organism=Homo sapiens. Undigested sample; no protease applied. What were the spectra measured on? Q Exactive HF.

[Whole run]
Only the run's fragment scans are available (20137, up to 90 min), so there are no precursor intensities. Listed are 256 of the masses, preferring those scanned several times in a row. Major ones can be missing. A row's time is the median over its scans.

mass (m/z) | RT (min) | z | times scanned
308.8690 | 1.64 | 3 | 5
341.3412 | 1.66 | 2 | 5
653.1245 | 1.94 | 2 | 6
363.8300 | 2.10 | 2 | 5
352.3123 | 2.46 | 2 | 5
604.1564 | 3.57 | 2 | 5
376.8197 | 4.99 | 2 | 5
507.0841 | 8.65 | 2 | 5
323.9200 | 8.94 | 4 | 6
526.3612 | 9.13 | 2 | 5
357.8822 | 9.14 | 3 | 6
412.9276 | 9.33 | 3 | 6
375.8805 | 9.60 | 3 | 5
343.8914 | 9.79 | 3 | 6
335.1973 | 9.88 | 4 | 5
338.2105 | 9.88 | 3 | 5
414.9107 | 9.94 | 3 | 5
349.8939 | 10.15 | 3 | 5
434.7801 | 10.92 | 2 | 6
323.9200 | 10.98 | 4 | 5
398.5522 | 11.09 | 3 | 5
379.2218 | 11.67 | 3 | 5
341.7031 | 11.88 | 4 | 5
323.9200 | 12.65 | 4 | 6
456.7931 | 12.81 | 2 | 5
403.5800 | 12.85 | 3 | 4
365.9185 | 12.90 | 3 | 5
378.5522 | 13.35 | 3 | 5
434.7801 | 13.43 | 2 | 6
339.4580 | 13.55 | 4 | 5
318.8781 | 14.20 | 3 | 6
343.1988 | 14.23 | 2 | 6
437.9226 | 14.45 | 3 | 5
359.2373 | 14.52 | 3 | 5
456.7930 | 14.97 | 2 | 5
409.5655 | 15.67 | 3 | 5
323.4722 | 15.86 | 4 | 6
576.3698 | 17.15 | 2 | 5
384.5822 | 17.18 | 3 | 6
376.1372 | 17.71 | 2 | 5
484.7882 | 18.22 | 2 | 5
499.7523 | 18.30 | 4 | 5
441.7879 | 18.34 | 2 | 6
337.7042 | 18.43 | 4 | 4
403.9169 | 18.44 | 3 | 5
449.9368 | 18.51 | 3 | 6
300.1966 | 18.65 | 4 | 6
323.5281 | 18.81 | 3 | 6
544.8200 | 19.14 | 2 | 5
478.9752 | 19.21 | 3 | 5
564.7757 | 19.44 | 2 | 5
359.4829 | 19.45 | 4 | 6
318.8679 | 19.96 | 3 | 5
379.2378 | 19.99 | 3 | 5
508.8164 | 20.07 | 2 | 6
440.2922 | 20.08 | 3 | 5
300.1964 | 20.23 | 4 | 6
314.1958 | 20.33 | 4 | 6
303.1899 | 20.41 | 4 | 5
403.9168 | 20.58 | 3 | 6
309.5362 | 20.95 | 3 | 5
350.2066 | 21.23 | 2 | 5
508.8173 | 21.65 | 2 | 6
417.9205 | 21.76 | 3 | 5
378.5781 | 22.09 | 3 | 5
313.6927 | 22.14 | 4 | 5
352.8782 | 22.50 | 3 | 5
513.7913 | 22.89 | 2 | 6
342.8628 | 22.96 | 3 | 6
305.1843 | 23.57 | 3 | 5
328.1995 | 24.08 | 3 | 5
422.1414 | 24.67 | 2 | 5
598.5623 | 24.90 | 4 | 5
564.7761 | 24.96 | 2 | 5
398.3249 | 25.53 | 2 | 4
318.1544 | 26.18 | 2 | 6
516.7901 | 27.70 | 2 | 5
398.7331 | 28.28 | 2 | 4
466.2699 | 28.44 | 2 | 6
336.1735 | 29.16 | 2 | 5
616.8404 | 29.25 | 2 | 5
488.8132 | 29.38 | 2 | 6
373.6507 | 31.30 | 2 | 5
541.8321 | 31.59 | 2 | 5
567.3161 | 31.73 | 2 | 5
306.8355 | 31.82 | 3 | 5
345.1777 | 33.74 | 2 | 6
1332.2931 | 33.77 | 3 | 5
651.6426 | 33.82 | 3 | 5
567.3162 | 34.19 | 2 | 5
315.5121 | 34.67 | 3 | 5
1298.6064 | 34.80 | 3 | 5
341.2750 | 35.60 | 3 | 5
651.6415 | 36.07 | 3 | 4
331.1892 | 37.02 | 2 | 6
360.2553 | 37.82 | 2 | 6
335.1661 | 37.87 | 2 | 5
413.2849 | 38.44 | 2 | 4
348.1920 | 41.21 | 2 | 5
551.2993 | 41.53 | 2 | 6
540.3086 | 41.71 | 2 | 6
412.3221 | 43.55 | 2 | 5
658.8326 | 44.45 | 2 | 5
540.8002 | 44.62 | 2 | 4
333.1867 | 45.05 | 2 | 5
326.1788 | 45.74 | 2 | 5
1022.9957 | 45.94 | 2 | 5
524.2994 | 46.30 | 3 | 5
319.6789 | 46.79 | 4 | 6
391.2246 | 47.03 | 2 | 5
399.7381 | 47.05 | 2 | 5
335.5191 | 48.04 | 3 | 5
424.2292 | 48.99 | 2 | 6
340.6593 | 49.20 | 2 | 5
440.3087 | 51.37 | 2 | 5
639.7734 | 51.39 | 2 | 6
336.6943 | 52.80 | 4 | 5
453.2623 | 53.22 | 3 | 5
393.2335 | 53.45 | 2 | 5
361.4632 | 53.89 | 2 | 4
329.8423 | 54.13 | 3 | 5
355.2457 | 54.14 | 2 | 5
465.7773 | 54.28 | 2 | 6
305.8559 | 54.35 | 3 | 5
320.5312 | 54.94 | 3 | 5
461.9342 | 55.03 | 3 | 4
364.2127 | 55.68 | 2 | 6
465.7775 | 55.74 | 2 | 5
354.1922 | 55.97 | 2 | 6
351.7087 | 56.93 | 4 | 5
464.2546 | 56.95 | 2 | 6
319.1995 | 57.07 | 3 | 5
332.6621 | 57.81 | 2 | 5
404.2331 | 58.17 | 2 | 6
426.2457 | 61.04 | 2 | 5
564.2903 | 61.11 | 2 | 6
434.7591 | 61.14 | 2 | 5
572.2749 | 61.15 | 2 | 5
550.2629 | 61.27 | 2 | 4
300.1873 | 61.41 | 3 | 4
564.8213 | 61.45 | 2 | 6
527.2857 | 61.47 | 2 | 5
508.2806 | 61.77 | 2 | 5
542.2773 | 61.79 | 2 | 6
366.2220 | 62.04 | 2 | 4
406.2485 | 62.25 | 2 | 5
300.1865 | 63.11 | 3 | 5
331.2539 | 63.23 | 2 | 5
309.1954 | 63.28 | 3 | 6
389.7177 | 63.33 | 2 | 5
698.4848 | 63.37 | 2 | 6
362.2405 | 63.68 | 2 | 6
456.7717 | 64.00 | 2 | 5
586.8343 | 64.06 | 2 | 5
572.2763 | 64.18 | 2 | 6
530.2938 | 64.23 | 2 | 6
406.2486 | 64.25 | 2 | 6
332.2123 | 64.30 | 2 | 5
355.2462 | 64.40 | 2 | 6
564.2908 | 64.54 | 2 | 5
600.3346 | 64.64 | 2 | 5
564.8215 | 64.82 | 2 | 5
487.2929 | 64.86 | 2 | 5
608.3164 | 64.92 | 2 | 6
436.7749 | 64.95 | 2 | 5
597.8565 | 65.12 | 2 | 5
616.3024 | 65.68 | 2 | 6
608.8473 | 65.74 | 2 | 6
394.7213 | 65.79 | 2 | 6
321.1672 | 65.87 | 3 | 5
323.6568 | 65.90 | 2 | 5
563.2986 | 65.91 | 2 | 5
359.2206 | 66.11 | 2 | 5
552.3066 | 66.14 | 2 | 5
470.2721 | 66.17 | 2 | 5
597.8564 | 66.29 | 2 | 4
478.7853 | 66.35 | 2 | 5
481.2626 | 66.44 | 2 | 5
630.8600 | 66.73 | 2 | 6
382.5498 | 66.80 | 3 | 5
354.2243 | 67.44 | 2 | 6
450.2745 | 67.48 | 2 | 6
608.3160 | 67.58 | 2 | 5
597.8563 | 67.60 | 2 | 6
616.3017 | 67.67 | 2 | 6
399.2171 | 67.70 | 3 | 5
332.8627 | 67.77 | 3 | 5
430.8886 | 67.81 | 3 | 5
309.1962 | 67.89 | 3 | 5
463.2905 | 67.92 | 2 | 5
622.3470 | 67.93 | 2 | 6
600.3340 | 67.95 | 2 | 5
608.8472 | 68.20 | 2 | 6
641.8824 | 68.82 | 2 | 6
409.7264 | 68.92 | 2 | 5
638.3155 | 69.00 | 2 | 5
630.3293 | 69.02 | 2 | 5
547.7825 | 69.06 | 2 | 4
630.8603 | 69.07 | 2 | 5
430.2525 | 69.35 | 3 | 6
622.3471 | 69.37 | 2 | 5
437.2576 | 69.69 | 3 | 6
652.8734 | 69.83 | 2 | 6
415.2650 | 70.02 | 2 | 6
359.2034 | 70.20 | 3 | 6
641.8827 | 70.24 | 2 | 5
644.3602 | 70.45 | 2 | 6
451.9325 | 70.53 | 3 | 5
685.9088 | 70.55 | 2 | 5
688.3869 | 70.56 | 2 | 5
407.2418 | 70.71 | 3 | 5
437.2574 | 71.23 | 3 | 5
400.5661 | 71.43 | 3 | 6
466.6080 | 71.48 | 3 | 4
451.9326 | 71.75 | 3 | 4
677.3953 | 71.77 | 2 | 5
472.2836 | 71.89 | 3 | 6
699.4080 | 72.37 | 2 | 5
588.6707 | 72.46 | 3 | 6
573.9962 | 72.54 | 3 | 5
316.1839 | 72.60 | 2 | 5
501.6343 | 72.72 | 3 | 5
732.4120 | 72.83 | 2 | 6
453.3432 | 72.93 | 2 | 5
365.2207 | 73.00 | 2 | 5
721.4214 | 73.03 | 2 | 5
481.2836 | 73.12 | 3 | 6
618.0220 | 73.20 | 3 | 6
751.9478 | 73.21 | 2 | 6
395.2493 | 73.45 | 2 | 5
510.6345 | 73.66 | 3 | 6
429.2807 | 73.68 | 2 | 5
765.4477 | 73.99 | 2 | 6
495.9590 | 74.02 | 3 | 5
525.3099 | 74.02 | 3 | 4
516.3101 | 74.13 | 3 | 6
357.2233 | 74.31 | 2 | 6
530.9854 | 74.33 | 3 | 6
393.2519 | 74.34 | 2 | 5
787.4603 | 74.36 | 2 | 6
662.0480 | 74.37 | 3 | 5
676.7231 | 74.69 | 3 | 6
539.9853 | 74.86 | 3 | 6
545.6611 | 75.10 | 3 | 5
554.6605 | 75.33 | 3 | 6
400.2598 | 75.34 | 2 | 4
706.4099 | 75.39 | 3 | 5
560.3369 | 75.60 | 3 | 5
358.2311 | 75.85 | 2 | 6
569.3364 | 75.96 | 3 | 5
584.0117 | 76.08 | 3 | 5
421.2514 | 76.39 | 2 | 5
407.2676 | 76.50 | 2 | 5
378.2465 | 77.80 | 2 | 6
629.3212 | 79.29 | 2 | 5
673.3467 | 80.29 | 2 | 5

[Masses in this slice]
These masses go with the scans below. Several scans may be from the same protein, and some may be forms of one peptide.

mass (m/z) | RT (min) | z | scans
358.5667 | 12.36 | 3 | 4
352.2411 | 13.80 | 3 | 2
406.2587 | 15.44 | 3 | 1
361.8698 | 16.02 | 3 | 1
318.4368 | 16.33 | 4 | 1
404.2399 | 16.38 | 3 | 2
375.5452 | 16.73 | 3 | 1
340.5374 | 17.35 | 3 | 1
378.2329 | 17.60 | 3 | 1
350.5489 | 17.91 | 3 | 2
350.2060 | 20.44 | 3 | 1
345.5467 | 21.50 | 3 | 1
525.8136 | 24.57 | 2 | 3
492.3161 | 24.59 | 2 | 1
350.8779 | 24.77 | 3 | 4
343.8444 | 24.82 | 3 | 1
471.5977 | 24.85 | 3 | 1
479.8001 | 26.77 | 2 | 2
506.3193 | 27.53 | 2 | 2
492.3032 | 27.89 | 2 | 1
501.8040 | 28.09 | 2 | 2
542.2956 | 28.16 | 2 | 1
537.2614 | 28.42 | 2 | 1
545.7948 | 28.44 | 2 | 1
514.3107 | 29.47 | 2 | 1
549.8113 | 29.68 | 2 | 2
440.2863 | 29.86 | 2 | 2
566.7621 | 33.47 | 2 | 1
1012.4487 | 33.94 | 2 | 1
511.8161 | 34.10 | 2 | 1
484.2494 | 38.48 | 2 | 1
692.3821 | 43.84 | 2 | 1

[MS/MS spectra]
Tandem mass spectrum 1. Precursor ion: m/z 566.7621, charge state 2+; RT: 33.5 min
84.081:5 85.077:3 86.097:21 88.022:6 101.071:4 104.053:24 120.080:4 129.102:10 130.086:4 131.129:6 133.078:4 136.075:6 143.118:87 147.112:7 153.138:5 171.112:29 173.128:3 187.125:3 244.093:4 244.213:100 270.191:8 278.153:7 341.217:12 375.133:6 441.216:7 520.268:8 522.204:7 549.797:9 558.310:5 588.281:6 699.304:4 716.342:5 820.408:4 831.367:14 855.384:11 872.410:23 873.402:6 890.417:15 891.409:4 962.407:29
Candidate peptides: {"AVMDQFYMK": "almost certain"}
Peak identities: 143.118 -> a2 | 962.407 -> y7 | 171.112 -> b2 | 104.053 -> imm(M) | 831.367 -> y6 | 129.102 -> y1-H2O | 441.216 -> y3 | 147.112 -> y1 | 522.204 -> int MDQF | 278.153 -> y2 | 136.075 -> imm(Y) | 588.281 -> y4 | 375.133 -> int MDQ | 84.081 -> imm(K-NH3) | 716.342 -> y5 | 101.071 -> imm(Q) | 120.080 -> imm(F) | 244.093 -> int DQ | 130.086 -> y1-NH3

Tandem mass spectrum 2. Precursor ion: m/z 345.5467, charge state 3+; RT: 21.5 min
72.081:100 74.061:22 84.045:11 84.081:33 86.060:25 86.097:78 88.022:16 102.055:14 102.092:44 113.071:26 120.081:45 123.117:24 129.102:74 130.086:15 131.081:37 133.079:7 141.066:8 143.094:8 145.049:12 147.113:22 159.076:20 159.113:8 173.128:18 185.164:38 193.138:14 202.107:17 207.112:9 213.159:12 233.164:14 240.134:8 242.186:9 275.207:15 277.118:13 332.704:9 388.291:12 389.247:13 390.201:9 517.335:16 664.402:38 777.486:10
Candidate peptides: {"GTVLFEIKK": "almost certain"}
Peak identities: 72.081 -> imm(V) | 86.097 -> imm(L/I) | 129.102 -> y1-H2O | 120.081 -> imm(F) | 664.402 -> y5 | 185.164 -> int VL-CO | 131.081 -> a2 | 84.081 -> imm(K-NH3) | 147.113 -> y1 | 74.061 -> y1++ | 159.076 -> b2 | 517.335 -> y4 | 130.086 -> y1-NH3 | 275.207 -> y2 | 102.055 -> imm(E) | 389.247 -> y6++ | 277.118 -> int FE | 388.291 -> y3 | 213.159 -> int VL | 84.045 -> imm(E-H2O) | 777.486 -> y6 | 242.186 -> int IK | 390.201 -> int LFE | 332.704 -> y5++ | 240.134 -> b3-H2O | 141.066 -> b2-H2O

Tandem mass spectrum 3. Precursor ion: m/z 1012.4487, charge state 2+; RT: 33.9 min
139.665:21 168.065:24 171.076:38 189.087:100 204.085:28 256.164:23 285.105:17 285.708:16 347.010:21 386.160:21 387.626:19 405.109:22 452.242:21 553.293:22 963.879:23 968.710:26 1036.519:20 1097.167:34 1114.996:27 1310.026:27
Candidate peptides: unassigned

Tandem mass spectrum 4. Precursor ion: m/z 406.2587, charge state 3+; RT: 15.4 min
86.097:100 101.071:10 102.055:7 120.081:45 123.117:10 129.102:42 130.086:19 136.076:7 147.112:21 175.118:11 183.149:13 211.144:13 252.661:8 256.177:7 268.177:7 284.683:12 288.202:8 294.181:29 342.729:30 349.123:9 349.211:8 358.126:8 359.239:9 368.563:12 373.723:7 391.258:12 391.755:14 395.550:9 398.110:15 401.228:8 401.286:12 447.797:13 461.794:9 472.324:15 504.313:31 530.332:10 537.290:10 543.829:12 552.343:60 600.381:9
Candidate peptides: {"IPRHLQLAIR": "almost certain"}
Peak identities: 86.097 -> imm(L/I) | 552.343 -> y9++ | 472.324 -> y4 | 183.149 -> a2 | 211.144 -> b2 | 543.829 -> y9-NH3++ | 368.563 -> y9+++ | 175.118 -> y1 | 101.071 -> imm(Q) | 359.239 -> y3 | 600.381 -> y5 | 288.202 -> y2

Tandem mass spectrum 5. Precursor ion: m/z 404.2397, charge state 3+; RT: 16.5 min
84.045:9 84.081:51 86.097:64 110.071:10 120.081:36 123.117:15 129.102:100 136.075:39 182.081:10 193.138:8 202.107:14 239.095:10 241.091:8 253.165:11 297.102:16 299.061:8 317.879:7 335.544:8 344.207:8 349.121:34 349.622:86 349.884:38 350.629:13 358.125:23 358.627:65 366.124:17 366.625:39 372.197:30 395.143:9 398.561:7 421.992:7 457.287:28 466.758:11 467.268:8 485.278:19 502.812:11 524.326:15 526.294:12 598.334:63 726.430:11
Candidate peptides: {"TRNLKLRFY": "highly likely"}
Peak identities: 86.097 -> imm(L/I) | 598.334 -> y4 | 84.081 -> imm(K-NH3) | 136.075 -> imm(Y) | 120.081 -> imm(F) | 372.197 -> b3 | 457.287 -> a4 | 485.278 -> b4 | 726.430 -> y5 | 182.081 -> y1 | 467.268 -> b4-H2O | 344.207 -> a3 | 398.561 -> prec-NH3+++

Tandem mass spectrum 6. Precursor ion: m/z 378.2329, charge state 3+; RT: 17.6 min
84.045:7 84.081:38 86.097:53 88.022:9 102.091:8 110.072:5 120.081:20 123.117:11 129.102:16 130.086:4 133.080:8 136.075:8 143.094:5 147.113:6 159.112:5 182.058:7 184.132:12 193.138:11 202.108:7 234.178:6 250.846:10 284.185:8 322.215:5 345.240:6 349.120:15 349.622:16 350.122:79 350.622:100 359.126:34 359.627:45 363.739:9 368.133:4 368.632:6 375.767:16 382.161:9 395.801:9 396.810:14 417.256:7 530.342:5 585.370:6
Candidate peptides: {"KVFDLLNRK": "almost certain"}
Peak identities: 86.097 -> imm(L/I) | 84.081 -> imm(K-NH3) | 120.081 -> imm(F) | 129.102 -> y1-H2O | 417.256 -> y3 | 147.113 -> y1 | 530.342 -> y4 | 322.215 -> y5++ | 130.086 -> y1-NH3

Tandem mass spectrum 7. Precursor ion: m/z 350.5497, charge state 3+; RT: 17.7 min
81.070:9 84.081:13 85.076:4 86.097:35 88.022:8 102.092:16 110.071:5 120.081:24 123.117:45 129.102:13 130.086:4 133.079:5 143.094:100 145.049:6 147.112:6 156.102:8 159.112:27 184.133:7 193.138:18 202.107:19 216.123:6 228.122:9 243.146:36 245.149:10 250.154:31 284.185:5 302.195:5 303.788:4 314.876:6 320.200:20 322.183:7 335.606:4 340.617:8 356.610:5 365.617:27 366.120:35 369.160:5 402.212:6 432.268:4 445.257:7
Candidate peptides: {"SVFNKTLLK": "highly likely"}
Peak identities: 86.097 -> imm(L/I) | 159.112 -> a2 | 120.081 -> imm(F) | 129.102 -> y1-H2O | 84.081 -> imm(K-NH3) | 147.112 -> y1 | 130.086 -> y1-NH3 | 432.268 -> y7++

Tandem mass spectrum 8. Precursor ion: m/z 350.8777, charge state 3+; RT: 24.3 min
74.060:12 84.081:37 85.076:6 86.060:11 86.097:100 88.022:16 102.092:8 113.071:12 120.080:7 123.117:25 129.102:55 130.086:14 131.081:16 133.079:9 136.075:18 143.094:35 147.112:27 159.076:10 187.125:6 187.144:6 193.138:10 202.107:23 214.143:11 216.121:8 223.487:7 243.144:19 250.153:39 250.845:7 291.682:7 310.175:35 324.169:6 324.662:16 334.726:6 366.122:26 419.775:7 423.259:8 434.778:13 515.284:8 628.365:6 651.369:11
Candidate peptides: {"GTLKDLIYK": "almost certain"}
Peak identities: 86.097 -> imm(L/I) | 129.102 -> y1-H2O | 84.081 -> imm(K-NH3) | 310.175 -> y2 | 147.112 -> y1 | 136.075 -> imm(Y) | 131.081 -> a2 | 130.086 -> y1-NH3 | 74.060 -> y1++ | 651.369 -> y5 | 159.076 -> b2 | 423.259 -> y3 | 515.284 -> b5 | 628.365 -> b6

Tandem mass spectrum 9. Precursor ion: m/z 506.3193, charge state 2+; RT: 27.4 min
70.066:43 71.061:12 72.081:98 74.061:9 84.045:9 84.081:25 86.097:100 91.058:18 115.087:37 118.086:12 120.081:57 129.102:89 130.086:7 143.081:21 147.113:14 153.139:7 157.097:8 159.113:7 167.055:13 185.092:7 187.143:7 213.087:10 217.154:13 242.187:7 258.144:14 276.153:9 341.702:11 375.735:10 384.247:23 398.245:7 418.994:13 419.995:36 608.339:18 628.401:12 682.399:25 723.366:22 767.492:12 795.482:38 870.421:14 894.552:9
Candidate peptides: {"GVLRQQLVV": "highly likely"}
Peak identities: 86.097 -> imm(L/I) | 72.081 -> imm(V) | 129.102 -> a2 | 795.482 -> b7 | 682.399 -> b6 | 217.154 -> y2 | 118.086 -> y1 | 767.492 -> a7 | 341.702 -> b6++ | 84.045 -> imm(Q-NH3) | 894.552 -> b8 | 157.097 -> b2 | 398.245 -> b7++ | 242.187 -> a3

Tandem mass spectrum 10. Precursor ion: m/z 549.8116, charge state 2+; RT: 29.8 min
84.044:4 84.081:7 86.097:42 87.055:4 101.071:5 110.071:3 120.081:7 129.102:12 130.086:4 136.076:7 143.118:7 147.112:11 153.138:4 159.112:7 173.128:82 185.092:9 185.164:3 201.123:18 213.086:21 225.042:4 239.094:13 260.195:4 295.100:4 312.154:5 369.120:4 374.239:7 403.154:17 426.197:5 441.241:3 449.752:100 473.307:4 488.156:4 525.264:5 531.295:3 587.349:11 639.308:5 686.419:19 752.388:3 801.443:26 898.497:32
Candidate peptides: {"SIPDVNVNLK": "almost certain"}
Peak identities: 449.752 -> y8++ | 173.128 -> a2 | 86.097 -> imm(L/I) | 898.497 -> y8 | 801.443 -> y7 | 213.086 -> int PD | 686.419 -> y6 | 201.123 -> b2 | 129.102 -> y1-H2O | 587.349 -> y5 | 147.112 -> y1 | 185.092 -> int PD-CO | 84.081 -> imm(K-NH3) | 374.239 -> y3 | 426.197 -> int PDVN | 525.264 -> int PDVNV | 312.154 -> int PDV | 639.308 -> int PDVNVN | 87.055 -> imm(N) | 130.086 -> y1-NH3 | 473.307 -> y4 | 260.195 -> y2 | 441.241 -> y8-NH3++

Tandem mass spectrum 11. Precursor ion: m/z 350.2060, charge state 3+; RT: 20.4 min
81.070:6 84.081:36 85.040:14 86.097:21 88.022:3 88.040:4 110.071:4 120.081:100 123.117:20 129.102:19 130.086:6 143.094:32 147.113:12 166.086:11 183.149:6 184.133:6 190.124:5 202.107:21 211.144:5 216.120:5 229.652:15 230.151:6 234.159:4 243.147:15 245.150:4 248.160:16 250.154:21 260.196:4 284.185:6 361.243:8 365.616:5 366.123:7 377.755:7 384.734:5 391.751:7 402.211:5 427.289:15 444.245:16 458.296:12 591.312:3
Candidate peptides: {"KSIDFPLTK": "almost certain"}
Peak identities: 120.081 -> imm(F) | 84.081 -> imm(K-NH3) | 86.097 -> imm(L/I) | 129.102 -> y1-H2O | 444.245 -> b4 | 248.160 -> y2 | 229.652 -> y4++ | 458.296 -> y4 | 147.113 -> y1 | 361.243 -> y3 | 183.149 -> int PL-CO | 130.086 -> y1-NH3 | 230.151 -> y2-H2O | 211.144 -> int PL | 88.040 -> imm(D) | 591.312 -> b5

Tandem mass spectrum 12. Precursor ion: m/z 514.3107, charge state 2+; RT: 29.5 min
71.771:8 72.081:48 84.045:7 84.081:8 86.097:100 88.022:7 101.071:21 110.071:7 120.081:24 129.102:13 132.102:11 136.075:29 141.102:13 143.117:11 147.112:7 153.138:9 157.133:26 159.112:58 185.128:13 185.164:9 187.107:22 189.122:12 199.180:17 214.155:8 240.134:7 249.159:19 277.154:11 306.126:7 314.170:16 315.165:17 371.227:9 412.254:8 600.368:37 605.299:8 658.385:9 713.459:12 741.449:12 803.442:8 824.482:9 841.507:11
Candidate peptides: {"SVQLPVGSLK": "highly likely"}
Peak identities: 86.097 -> imm(L/I) | 159.112 -> a2 | 72.081 -> imm(V) | 600.368 -> y6 | 187.107 -> b2 | 101.071 -> imm(Q) | 315.165 -> b3 | 129.102 -> y1-H2O | 713.459 -> y7 | 841.507 -> y8 | 824.482 -> y8-NH3 | 412.254 -> y8-H2O++ | 84.081 -> imm(K-NH3) | 147.112 -> y1 | 84.045 -> imm(Q-NH3)

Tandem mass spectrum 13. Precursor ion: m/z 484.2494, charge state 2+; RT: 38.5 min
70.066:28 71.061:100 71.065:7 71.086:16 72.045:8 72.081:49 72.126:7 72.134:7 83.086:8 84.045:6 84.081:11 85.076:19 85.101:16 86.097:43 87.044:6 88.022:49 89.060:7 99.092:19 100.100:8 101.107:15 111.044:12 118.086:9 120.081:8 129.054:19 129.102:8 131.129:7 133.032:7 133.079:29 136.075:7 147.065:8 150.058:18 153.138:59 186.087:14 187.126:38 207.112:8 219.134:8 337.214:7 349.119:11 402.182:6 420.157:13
Candidate peptides: no peptide assigned

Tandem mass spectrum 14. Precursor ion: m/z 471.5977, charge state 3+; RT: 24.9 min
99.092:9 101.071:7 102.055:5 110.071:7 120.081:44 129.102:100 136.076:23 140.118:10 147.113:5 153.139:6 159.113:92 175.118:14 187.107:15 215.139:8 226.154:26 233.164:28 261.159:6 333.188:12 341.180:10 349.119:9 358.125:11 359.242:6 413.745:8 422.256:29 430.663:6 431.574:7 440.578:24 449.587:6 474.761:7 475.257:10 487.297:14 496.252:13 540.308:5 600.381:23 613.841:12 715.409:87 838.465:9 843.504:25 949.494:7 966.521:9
Candidate peptides: {"SVFIQTDKALYK": "highly likely"}
Peak identities: 129.102 -> y1-H2O | 159.113 -> a2 | 120.081 -> imm(F) | 136.076 -> imm(Y) | 187.107 -> b2 | 613.841 -> y10++ | 475.257 -> y8-NH3++ | 966.521 -> y8 | 838.465 -> y7 | 474.761 -> y8-H2O++ | 949.494 -> y8-NH3 | 101.071 -> imm(Q) | 147.113 -> y1 | 540.308 -> y9++

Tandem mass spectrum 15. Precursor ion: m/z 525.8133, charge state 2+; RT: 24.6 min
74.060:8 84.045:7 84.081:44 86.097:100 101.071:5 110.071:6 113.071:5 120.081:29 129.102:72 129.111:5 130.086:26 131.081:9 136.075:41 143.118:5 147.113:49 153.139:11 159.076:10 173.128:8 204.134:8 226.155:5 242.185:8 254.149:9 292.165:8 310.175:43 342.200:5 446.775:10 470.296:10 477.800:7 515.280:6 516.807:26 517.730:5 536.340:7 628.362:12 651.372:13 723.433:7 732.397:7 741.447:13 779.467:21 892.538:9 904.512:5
The same neutral mass as scan 8, in a different charge state and at about the same time. Recurring here: that scan's b2, b5, b6, y1, y2 and y5.
Candidate peptides: {"GTLKDLIYK": "almost certain"}
Peak identities: 86.097 -> imm(L/I) | 129.102 -> y1-H2O | 147.113 -> y1 | 84.081 -> imm(K-NH3) | 310.175 -> y2 | 136.075 -> imm(Y) | 516.807 -> prec-H2O++ | 130.086 -> y1-NH3 | 779.467 -> y6 | 741.447 -> b7 | 651.372 -> y5 | 628.362 -> b6 | 470.296 -> int LKDL | 159.076 -> b2 | 446.775 -> y7++ | 892.538 -> y7 | 131.081 -> a2 | 254.149 -> b3-H2O | 74.060 -> imm(T) | 242.185 -> int LK | 292.165 -> y2-H2O | 723.433 -> b7-H2O | 536.340 -> y4 | 515.280 -> b5 | 342.200 -> int DLI | 904.512 -> b8

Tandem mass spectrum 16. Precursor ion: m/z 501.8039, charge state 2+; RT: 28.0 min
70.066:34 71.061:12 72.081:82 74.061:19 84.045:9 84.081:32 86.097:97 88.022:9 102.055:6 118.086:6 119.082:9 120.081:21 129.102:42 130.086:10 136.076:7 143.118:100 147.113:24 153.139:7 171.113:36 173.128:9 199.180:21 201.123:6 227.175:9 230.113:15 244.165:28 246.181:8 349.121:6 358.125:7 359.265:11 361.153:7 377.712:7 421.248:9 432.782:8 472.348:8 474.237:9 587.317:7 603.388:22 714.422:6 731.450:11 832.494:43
Candidate peptides: {"AVTQMILVK": "almost certain"}
Peak identities: 143.118 -> a2 | 86.097 -> imm(L/I) | 72.081 -> imm(V) | 832.494 -> y7 | 129.102 -> y1-H2O | 171.113 -> b2 | 84.081 -> imm(K-NH3) | 244.165 -> a3 | 147.113 -> y1 | 603.388 -> y5 | 199.180 -> int IL-CO | 74.061 -> imm(T) | 230.113 -> int TQ | 731.450 -> y6 | 359.265 -> y3 | 130.086 -> y1-NH3 | 84.045 -> imm(Q-NH3) | 173.128 -> int VT-CO | 227.175 -> int IL | 474.237 -> int TQMI | 472.348 -> y4 | 246.181 -> y2 | 361.153 -> int TQM | 714.422 -> y6-NH3 | 201.123 -> int VT

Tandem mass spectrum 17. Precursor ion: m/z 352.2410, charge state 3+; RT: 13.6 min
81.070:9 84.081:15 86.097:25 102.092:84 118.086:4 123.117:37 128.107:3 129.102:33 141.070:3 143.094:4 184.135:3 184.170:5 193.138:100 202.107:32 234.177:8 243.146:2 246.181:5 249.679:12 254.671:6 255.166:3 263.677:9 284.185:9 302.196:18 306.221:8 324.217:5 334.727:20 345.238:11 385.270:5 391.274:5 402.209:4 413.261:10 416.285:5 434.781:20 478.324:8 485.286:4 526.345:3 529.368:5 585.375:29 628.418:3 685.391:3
Candidate peptides: {"RQKLLGLKV": "highly likely"}
Peak identities: 86.097 -> imm(L/I) | 84.081 -> imm(K-NH3) | 413.261 -> b3 | 263.677 -> b4++ | 254.671 -> b4-H2O++ | 246.181 -> y2 | 416.285 -> y4 | 529.368 -> y5 | 385.270 -> a3 | 118.086 -> y1 | 526.345 -> b4 | 255.166 -> b4-NH3++

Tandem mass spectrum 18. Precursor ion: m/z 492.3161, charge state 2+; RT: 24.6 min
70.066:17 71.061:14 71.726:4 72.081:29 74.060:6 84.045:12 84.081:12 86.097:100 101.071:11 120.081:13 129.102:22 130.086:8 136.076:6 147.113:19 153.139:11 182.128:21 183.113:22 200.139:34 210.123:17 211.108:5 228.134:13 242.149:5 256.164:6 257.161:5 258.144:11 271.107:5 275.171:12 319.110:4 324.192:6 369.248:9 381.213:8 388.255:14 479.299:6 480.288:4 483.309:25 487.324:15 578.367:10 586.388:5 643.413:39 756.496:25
Candidate peptides: {"VAVAGVVLAKG": "highly likely"}
Peak identities: 86.097 -> imm(L/I) | 643.413 -> y7 | 200.139 -> int AK | 72.081 -> imm(V) | 483.309 -> prec-H2O++ | 487.324 -> y5 | 388.255 -> y4 | 228.134 -> int VAG | 84.081 -> imm(K-NH3) | 275.171 -> y3 | 258.144 -> y3-NH3 | 578.367 -> b7-H2O | 369.248 -> int GVVL | 479.299 -> b6-H2O | 256.164 -> int GVV | 586.388 -> y6 | 257.161 -> y3-H2O | 242.149 -> int AVA

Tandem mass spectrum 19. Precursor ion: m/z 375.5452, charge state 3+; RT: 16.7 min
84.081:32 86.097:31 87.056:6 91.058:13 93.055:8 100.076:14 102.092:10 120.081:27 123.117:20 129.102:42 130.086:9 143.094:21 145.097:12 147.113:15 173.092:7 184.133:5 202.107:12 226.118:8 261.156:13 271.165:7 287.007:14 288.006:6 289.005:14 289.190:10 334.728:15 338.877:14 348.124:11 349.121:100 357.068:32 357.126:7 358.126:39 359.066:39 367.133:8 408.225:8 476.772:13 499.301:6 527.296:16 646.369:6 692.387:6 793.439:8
Candidate peptides: {"ATGRAFLFNK": "almost certain"}
Peak identities: 129.102 -> y1-H2O | 84.081 -> imm(K-NH3) | 86.097 -> imm(L/I) | 120.081 -> imm(F) | 527.296 -> y9++ | 147.113 -> y1 | 476.772 -> y8++ | 261.156 -> y2 | 145.097 -> a2 | 130.086 -> y1-NH3 | 408.225 -> y3 | 173.092 -> b2 | 87.056 -> imm(N)

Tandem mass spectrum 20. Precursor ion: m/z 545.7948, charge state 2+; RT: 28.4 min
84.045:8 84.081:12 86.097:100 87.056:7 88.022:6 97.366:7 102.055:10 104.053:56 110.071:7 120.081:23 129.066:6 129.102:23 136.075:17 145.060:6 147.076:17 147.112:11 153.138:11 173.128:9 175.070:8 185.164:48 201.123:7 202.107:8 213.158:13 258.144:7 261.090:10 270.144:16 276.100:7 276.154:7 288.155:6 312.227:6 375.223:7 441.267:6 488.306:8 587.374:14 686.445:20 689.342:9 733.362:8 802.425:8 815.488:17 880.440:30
Candidate peptides: {"SGMEVVLVEK": "almost certain"}
Peak identities: 86.097 -> imm(L/I) | 104.053 -> imm(M) | 185.164 -> int VL-CO | 129.102 -> y1-H2O | 686.445 -> y6 | 815.488 -> y7 | 587.374 -> y5 | 213.158 -> int VL | 84.081 -> imm(K-NH3) | 147.112 -> y1 | 102.055 -> imm(E) | 261.090 -> int ME | 84.045 -> imm(E-H2O) | 488.306 -> y4 | 276.100 -> b3 | 276.154 -> y2 | 258.144 -> y2-H2O | 375.223 -> y3 | 145.060 -> b2 | 312.227 -> int VVL | 441.267 -> int EVVL

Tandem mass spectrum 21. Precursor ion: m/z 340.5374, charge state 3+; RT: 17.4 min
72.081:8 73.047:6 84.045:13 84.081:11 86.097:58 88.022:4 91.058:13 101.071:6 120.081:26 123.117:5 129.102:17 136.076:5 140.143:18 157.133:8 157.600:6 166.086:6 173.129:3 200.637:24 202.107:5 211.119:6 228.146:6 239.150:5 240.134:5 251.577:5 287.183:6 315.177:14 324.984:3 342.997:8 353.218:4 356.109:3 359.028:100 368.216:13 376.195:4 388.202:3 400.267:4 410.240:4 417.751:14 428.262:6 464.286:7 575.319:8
Candidate peptides: {"ARSLQKLGF": "almost certain"}
Peak identities: 86.097 -> imm(L/I) | 120.081 -> imm(F) | 315.177 -> b3 | 84.045 -> imm(Q-NH3) | 84.081 -> imm(K-NH3) | 575.319 -> y5-NH3 | 464.286 -> y4 | 166.086 -> y1 | 228.146 -> b2 | 287.183 -> a3 | 428.262 -> b4 | 101.071 -> imm(Q) | 211.119 -> b2-NH3 | 400.267 -> a4 | 353.218 -> y6++

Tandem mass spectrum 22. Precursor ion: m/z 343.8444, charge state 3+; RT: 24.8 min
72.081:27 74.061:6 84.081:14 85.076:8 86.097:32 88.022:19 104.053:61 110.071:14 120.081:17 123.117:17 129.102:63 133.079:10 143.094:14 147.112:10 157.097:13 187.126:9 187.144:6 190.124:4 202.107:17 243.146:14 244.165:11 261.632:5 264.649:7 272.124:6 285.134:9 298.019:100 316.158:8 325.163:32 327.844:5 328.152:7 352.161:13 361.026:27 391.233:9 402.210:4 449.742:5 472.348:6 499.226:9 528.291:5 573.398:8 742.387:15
Candidate peptides: {"MGVDVHFPK": "almost certain"}
Peak identities: 129.102 -> y1-H2O | 104.053 -> imm(M) | 72.081 -> imm(V) | 120.081 -> imm(F) | 742.387 -> y6 | 84.081 -> imm(K-NH3) | 110.071 -> imm(H) | 352.161 -> int DVH | 244.165 -> y2 | 147.112 -> y1 | 499.226 -> int DVHF | 391.233 -> y3 | 264.649 -> y4++ | 74.061 -> y1++ | 272.124 -> int GVD | 449.742 -> y8++ | 528.291 -> y4

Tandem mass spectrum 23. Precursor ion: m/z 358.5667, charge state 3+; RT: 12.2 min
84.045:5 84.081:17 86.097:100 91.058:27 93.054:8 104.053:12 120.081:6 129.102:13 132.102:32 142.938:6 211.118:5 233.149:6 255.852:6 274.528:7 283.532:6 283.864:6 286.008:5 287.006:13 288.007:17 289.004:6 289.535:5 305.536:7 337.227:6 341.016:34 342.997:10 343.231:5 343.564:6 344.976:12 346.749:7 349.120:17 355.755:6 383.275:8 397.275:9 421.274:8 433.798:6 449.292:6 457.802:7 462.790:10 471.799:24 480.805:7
Candidate peptides: {"ARLKKLMTI": "highly likely"}
Peak identities: 86.097 -> imm(L/I) | 132.102 -> y1 | 471.799 -> b8++ | 84.081 -> imm(K-NH3) | 104.053 -> imm(M) | 462.790 -> b8-H2O++ | 421.274 -> b7++ | 346.749 -> b6-H2O++ | 355.755 -> b6++ | 233.149 -> y2 | 211.118 -> b2-NH3

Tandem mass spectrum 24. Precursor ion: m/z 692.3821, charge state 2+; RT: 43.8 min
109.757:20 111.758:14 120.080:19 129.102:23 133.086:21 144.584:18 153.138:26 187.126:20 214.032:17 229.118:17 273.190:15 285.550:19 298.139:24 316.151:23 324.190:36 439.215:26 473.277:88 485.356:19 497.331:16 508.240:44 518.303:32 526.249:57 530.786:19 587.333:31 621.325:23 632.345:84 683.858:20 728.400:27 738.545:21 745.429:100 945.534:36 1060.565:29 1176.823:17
Candidate peptides: {"(pyro)-QVLDSLLNSQRK": "almost certain"}
Peak identities: 745.429 -> y6 | 473.277 -> y8++ | 632.345 -> y5 | 526.249 -> b5 | 508.240 -> b5-H2O | 324.190 -> b3 | 945.534 -> y8 | 518.303 -> y4 | 587.333 -> y10++ | 1060.565 -> y9 | 728.400 -> y6-NH3 | 439.215 -> b4 | 298.139 -> int LDS-H2O | 129.102 -> y1-H2O | 316.151 -> int LDS | 621.325 -> b6-H2O | 683.858 -> prec-NH3++ | 530.786 -> y9++ | 229.118 -> int LD

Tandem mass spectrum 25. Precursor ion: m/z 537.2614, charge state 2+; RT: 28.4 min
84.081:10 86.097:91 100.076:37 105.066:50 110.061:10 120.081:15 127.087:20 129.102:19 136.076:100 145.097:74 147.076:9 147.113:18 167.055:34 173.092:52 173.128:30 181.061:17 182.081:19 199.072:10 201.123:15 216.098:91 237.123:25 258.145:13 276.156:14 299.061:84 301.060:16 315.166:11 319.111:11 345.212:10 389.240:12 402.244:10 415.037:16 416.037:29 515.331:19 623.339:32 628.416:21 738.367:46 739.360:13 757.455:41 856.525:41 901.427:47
Candidate peptides: {"ATYDSFLEK": "almost certain"}
Peak identities: 136.076 -> imm(Y) | 86.097 -> imm(L/I) | 145.097 -> a2 | 173.092 -> b2 | 901.427 -> y7 | 738.367 -> y6 | 623.339 -> y5 | 129.102 -> y1-H2O | 147.113 -> y1 | 120.081 -> imm(F) | 276.156 -> y2 | 258.145 -> y2-H2O | 389.240 -> y3 | 84.081 -> imm(K-NH3)

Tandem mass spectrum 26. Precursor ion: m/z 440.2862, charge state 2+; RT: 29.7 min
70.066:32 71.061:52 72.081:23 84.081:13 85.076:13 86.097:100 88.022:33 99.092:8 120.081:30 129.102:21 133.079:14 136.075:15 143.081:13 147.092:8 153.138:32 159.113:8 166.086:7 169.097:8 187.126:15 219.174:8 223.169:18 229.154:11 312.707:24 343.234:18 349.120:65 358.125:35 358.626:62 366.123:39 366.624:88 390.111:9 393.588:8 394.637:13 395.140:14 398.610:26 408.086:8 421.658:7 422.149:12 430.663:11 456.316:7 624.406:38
Candidate peptides: {"AALPALPVK": "almost certain"}
Peak identities: 86.097 -> imm(L/I) | 624.406 -> y6 | 70.066 -> imm(P) | 312.707 -> y6++ | 72.081 -> imm(V) | 129.102 -> y1-H2O | 343.234 -> y3 | 143.081 -> b2 | 84.081 -> imm(K-NH3) | 229.154 -> y2-NH3 | 456.316 -> y4

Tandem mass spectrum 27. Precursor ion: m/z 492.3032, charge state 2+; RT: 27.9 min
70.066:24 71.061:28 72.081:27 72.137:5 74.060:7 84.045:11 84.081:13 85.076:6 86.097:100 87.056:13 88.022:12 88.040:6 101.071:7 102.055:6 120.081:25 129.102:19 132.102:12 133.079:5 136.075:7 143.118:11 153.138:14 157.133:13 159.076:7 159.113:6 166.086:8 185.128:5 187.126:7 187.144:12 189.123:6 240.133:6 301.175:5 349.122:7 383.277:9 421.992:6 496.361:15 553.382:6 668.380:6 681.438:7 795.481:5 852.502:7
Candidate peptides: {"RLIIGQNGI": "almost certain"}
Peak identities: 86.097 -> imm(L/I) | 496.361 -> b4 | 87.056 -> imm(N) | 132.102 -> y1 | 84.045 -> imm(Q-NH3) | 383.277 -> b3 | 101.071 -> imm(Q) | 681.438 -> b6 | 852.502 -> b8 | 553.382 -> b5 | 189.123 -> y2 | 795.481 -> b7

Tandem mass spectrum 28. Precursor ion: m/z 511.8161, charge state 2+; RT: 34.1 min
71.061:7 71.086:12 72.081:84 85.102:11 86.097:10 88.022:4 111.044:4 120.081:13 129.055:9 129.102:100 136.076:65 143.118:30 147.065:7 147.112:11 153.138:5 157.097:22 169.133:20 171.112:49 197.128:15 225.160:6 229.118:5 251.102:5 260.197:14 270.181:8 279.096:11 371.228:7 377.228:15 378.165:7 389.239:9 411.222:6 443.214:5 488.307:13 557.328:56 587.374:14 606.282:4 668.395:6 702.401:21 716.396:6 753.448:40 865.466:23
Candidate peptides: {"GIVPVPLAEK": "highly likely"}
Peak identities: 129.102 -> y1-H2O | 72.081 -> imm(V) | 557.328 -> y5 | 171.112 -> b2 | 753.448 -> y7 | 143.118 -> a2 | 377.228 -> y7++ | 147.112 -> y1 | 86.097 -> imm(L/I) | 270.181 -> b3 | 411.222 -> int PLAE

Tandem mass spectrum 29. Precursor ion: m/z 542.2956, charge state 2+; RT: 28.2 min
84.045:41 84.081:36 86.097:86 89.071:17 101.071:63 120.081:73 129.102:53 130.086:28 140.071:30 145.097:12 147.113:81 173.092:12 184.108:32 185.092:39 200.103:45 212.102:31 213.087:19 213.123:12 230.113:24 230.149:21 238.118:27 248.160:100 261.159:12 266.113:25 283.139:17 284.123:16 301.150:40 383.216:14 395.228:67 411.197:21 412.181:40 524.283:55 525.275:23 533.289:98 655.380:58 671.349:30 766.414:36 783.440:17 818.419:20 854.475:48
Candidate peptides: {"QTAQIFFTK": "almost certain"}
Peak identities: 248.160 -> y2 | 533.289 -> prec-H2O++ | 86.097 -> imm(L/I) | 147.113 -> y1 | 120.081 -> imm(F) | 395.228 -> y3 | 101.071 -> a1 | 655.380 -> y5 | 524.283 -> b5-H2O | 129.102 -> y1-H2O | 854.475 -> y7 | 200.103 -> int AQ | 84.045 -> imm(Q-NH3) | 301.150 -> b3 | 412.181 -> b4-NH3 | 84.081 -> imm(K-NH3) | 766.414 -> y6-NH3 | 212.102 -> b2-H2O | 671.349 -> b6-H2O | 130.086 -> y1-NH3 | 230.113 -> b2 | 411.197 -> b4-H2O | 230.149 -> y2-H2O | 818.419 -> b7-H2O | 213.087 -> b2-NH3 | 783.440 -> y6 | 283.139 -> b3-H2O | 284.123 -> b3-NH3 | 383.216 -> y6-H2O++ | 173.092 -> int TA | 261.159 -> int IF | 145.097 -> int TA-CO

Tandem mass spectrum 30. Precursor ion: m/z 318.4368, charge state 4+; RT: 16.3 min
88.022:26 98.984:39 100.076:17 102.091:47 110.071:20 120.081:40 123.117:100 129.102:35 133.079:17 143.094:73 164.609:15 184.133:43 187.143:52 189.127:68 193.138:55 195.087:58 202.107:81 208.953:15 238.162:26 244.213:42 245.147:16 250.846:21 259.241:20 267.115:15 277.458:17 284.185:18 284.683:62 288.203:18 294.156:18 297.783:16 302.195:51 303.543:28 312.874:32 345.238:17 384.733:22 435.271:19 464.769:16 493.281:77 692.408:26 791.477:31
Candidate peptides: {"ATIGHVEKFLR": "almost certain"}
Peak identities: 493.281 -> y8++ | 120.081 -> imm(F) | 791.477 -> y6 | 692.408 -> y5 | 110.071 -> imm(H) | 435.271 -> y3 | 288.203 -> y2 | 464.769 -> y7++

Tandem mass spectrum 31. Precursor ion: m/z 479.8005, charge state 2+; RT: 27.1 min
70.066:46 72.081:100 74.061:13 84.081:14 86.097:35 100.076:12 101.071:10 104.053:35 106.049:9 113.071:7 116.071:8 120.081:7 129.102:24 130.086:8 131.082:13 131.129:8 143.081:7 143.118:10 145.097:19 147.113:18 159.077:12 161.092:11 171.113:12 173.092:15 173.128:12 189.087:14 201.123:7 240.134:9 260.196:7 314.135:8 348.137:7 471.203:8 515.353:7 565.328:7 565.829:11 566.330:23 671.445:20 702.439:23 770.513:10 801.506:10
Candidate peptides: {"STVGVLLAAK": "highly likely"}
Peak identities: 72.081 -> imm(V) | 86.097 -> imm(L/I) | 129.102 -> y1-H2O | 671.445 -> y7 | 147.113 -> y1 | 189.087 -> b2 | 84.081 -> imm(K-NH3) | 74.061 -> imm(T) | 161.092 -> a2 | 770.513 -> y8 | 130.086 -> y1-NH3 | 201.123 -> y2-NH3 | 515.353 -> y5

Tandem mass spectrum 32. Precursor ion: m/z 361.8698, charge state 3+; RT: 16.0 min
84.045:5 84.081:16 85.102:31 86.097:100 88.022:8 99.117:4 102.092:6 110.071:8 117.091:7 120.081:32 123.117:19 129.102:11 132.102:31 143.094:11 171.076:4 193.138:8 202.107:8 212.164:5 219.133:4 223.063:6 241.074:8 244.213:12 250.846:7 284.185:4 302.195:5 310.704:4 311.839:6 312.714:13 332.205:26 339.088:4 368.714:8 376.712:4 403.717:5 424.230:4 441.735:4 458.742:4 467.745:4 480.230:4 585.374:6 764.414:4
Candidate peptides: {"FRKNFATSL": "highly likely"}
Peak identities: 86.097 -> imm(L/I) | 120.081 -> imm(F) | 132.102 -> y1 | 84.081 -> imm(K-NH3) | 424.230 -> b7-H2O++ | 467.745 -> b8-H2O++ | 219.133 -> y2 | 764.414 -> b6

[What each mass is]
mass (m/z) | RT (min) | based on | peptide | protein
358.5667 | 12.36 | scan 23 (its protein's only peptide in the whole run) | ARLKKLMTI | SRP54 (rests on one peptide)
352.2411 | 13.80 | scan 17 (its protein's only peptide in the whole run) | RQKLLGLKV | UBLCP1 (rests on one peptide)
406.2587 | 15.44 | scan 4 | IPRHLQLAIR | H2AC4 (or a close relative)
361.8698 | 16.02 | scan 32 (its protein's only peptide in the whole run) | FRKNFATSL | ANXA5 (rests on one peptide)
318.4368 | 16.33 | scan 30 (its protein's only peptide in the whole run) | ATIGHVEKFLR | PCGF6 (rests on one peptide)
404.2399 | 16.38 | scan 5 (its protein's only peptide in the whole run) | TRNLKLRFY | IFI44L (rests on one peptide)
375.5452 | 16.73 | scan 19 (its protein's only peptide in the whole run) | ATGRAFLFNK | YPEL5 (rests on one peptide)
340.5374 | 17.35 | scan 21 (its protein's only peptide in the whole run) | ARSLQKLGF | TBPL1 (rests on one peptide)
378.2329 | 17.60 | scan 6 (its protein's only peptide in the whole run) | KVFDLLNRK | KIF2A (rests on one peptide)
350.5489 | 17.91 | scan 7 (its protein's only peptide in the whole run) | SVFNKTLLK | PLBD1 (rests on one peptide)
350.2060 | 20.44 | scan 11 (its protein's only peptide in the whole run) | KSIDFPLTK | ZMPSTE24 (rests on one peptide)
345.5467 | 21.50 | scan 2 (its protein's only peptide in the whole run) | GTVLFEIKK | UNC119 (rests on one peptide)
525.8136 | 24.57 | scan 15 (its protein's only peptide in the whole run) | GTLKDLIYK | PXK (rests on one peptide)
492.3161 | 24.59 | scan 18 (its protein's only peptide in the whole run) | VAVAGVVLAKG | SLC10A6 (rests on one peptide)
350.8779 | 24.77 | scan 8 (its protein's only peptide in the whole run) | GTLKDLIYK | PXK (rests on one peptide)
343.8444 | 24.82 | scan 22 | MGVDVHFPK | AHNAK
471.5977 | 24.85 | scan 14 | SVFIQTDKALYK | CD109
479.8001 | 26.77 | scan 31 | STVGVLLAAK | SEC31A
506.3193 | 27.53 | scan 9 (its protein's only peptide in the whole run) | GVLRQQLVV | KLHL9 (or a close relative) (rests on one peptide)
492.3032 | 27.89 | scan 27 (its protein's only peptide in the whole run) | RLIIGQNGI | PGM5 (rests on one peptide)
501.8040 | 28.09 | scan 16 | AVTQMILVK | CD109
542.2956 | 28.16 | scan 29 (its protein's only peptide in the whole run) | QTAQIFFTK | SPRYD3 (rests on one peptide)
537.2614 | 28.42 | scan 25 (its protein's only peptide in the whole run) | ATYDSFLEK | NHS (rests on one peptide)
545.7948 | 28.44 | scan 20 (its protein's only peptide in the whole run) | SGMEVVLVEK | DCDC1 (rests on one peptide)
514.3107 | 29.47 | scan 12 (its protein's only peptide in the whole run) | SVQLPVGSLK | MRTFB (rests on one peptide)
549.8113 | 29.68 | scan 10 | SIPDVNVNLK | AHNAK
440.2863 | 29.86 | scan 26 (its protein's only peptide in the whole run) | AALPALPVK | CCSAP (rests on one peptide)
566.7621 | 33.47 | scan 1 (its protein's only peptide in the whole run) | AVMDQFYMK | AMD1 (rests on one peptide)
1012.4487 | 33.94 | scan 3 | unlabelled | -
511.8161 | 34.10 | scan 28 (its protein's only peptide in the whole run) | GIVPVPLAEK | MRPS6 (rests on one peptide)
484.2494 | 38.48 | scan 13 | unlabelled | -
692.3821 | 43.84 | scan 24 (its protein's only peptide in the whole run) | (pyro)-QVLDSLLNSQRK | KIDINS220 (rests on one peptide)

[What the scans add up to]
- Scans 10 and 22: 2 peptides of Neuroblast differentiation-associated protein AHNAK (AHNAK, Q09666). These scans cover residues 5195-5204 and 5678-5686 of its 5890 residues.
- Scans 14 and 16: 2 peptides of CD109 antigen (CD109, Q6YHK3). These scans cover residues 130-141 and 844-852 of its 1445 residues.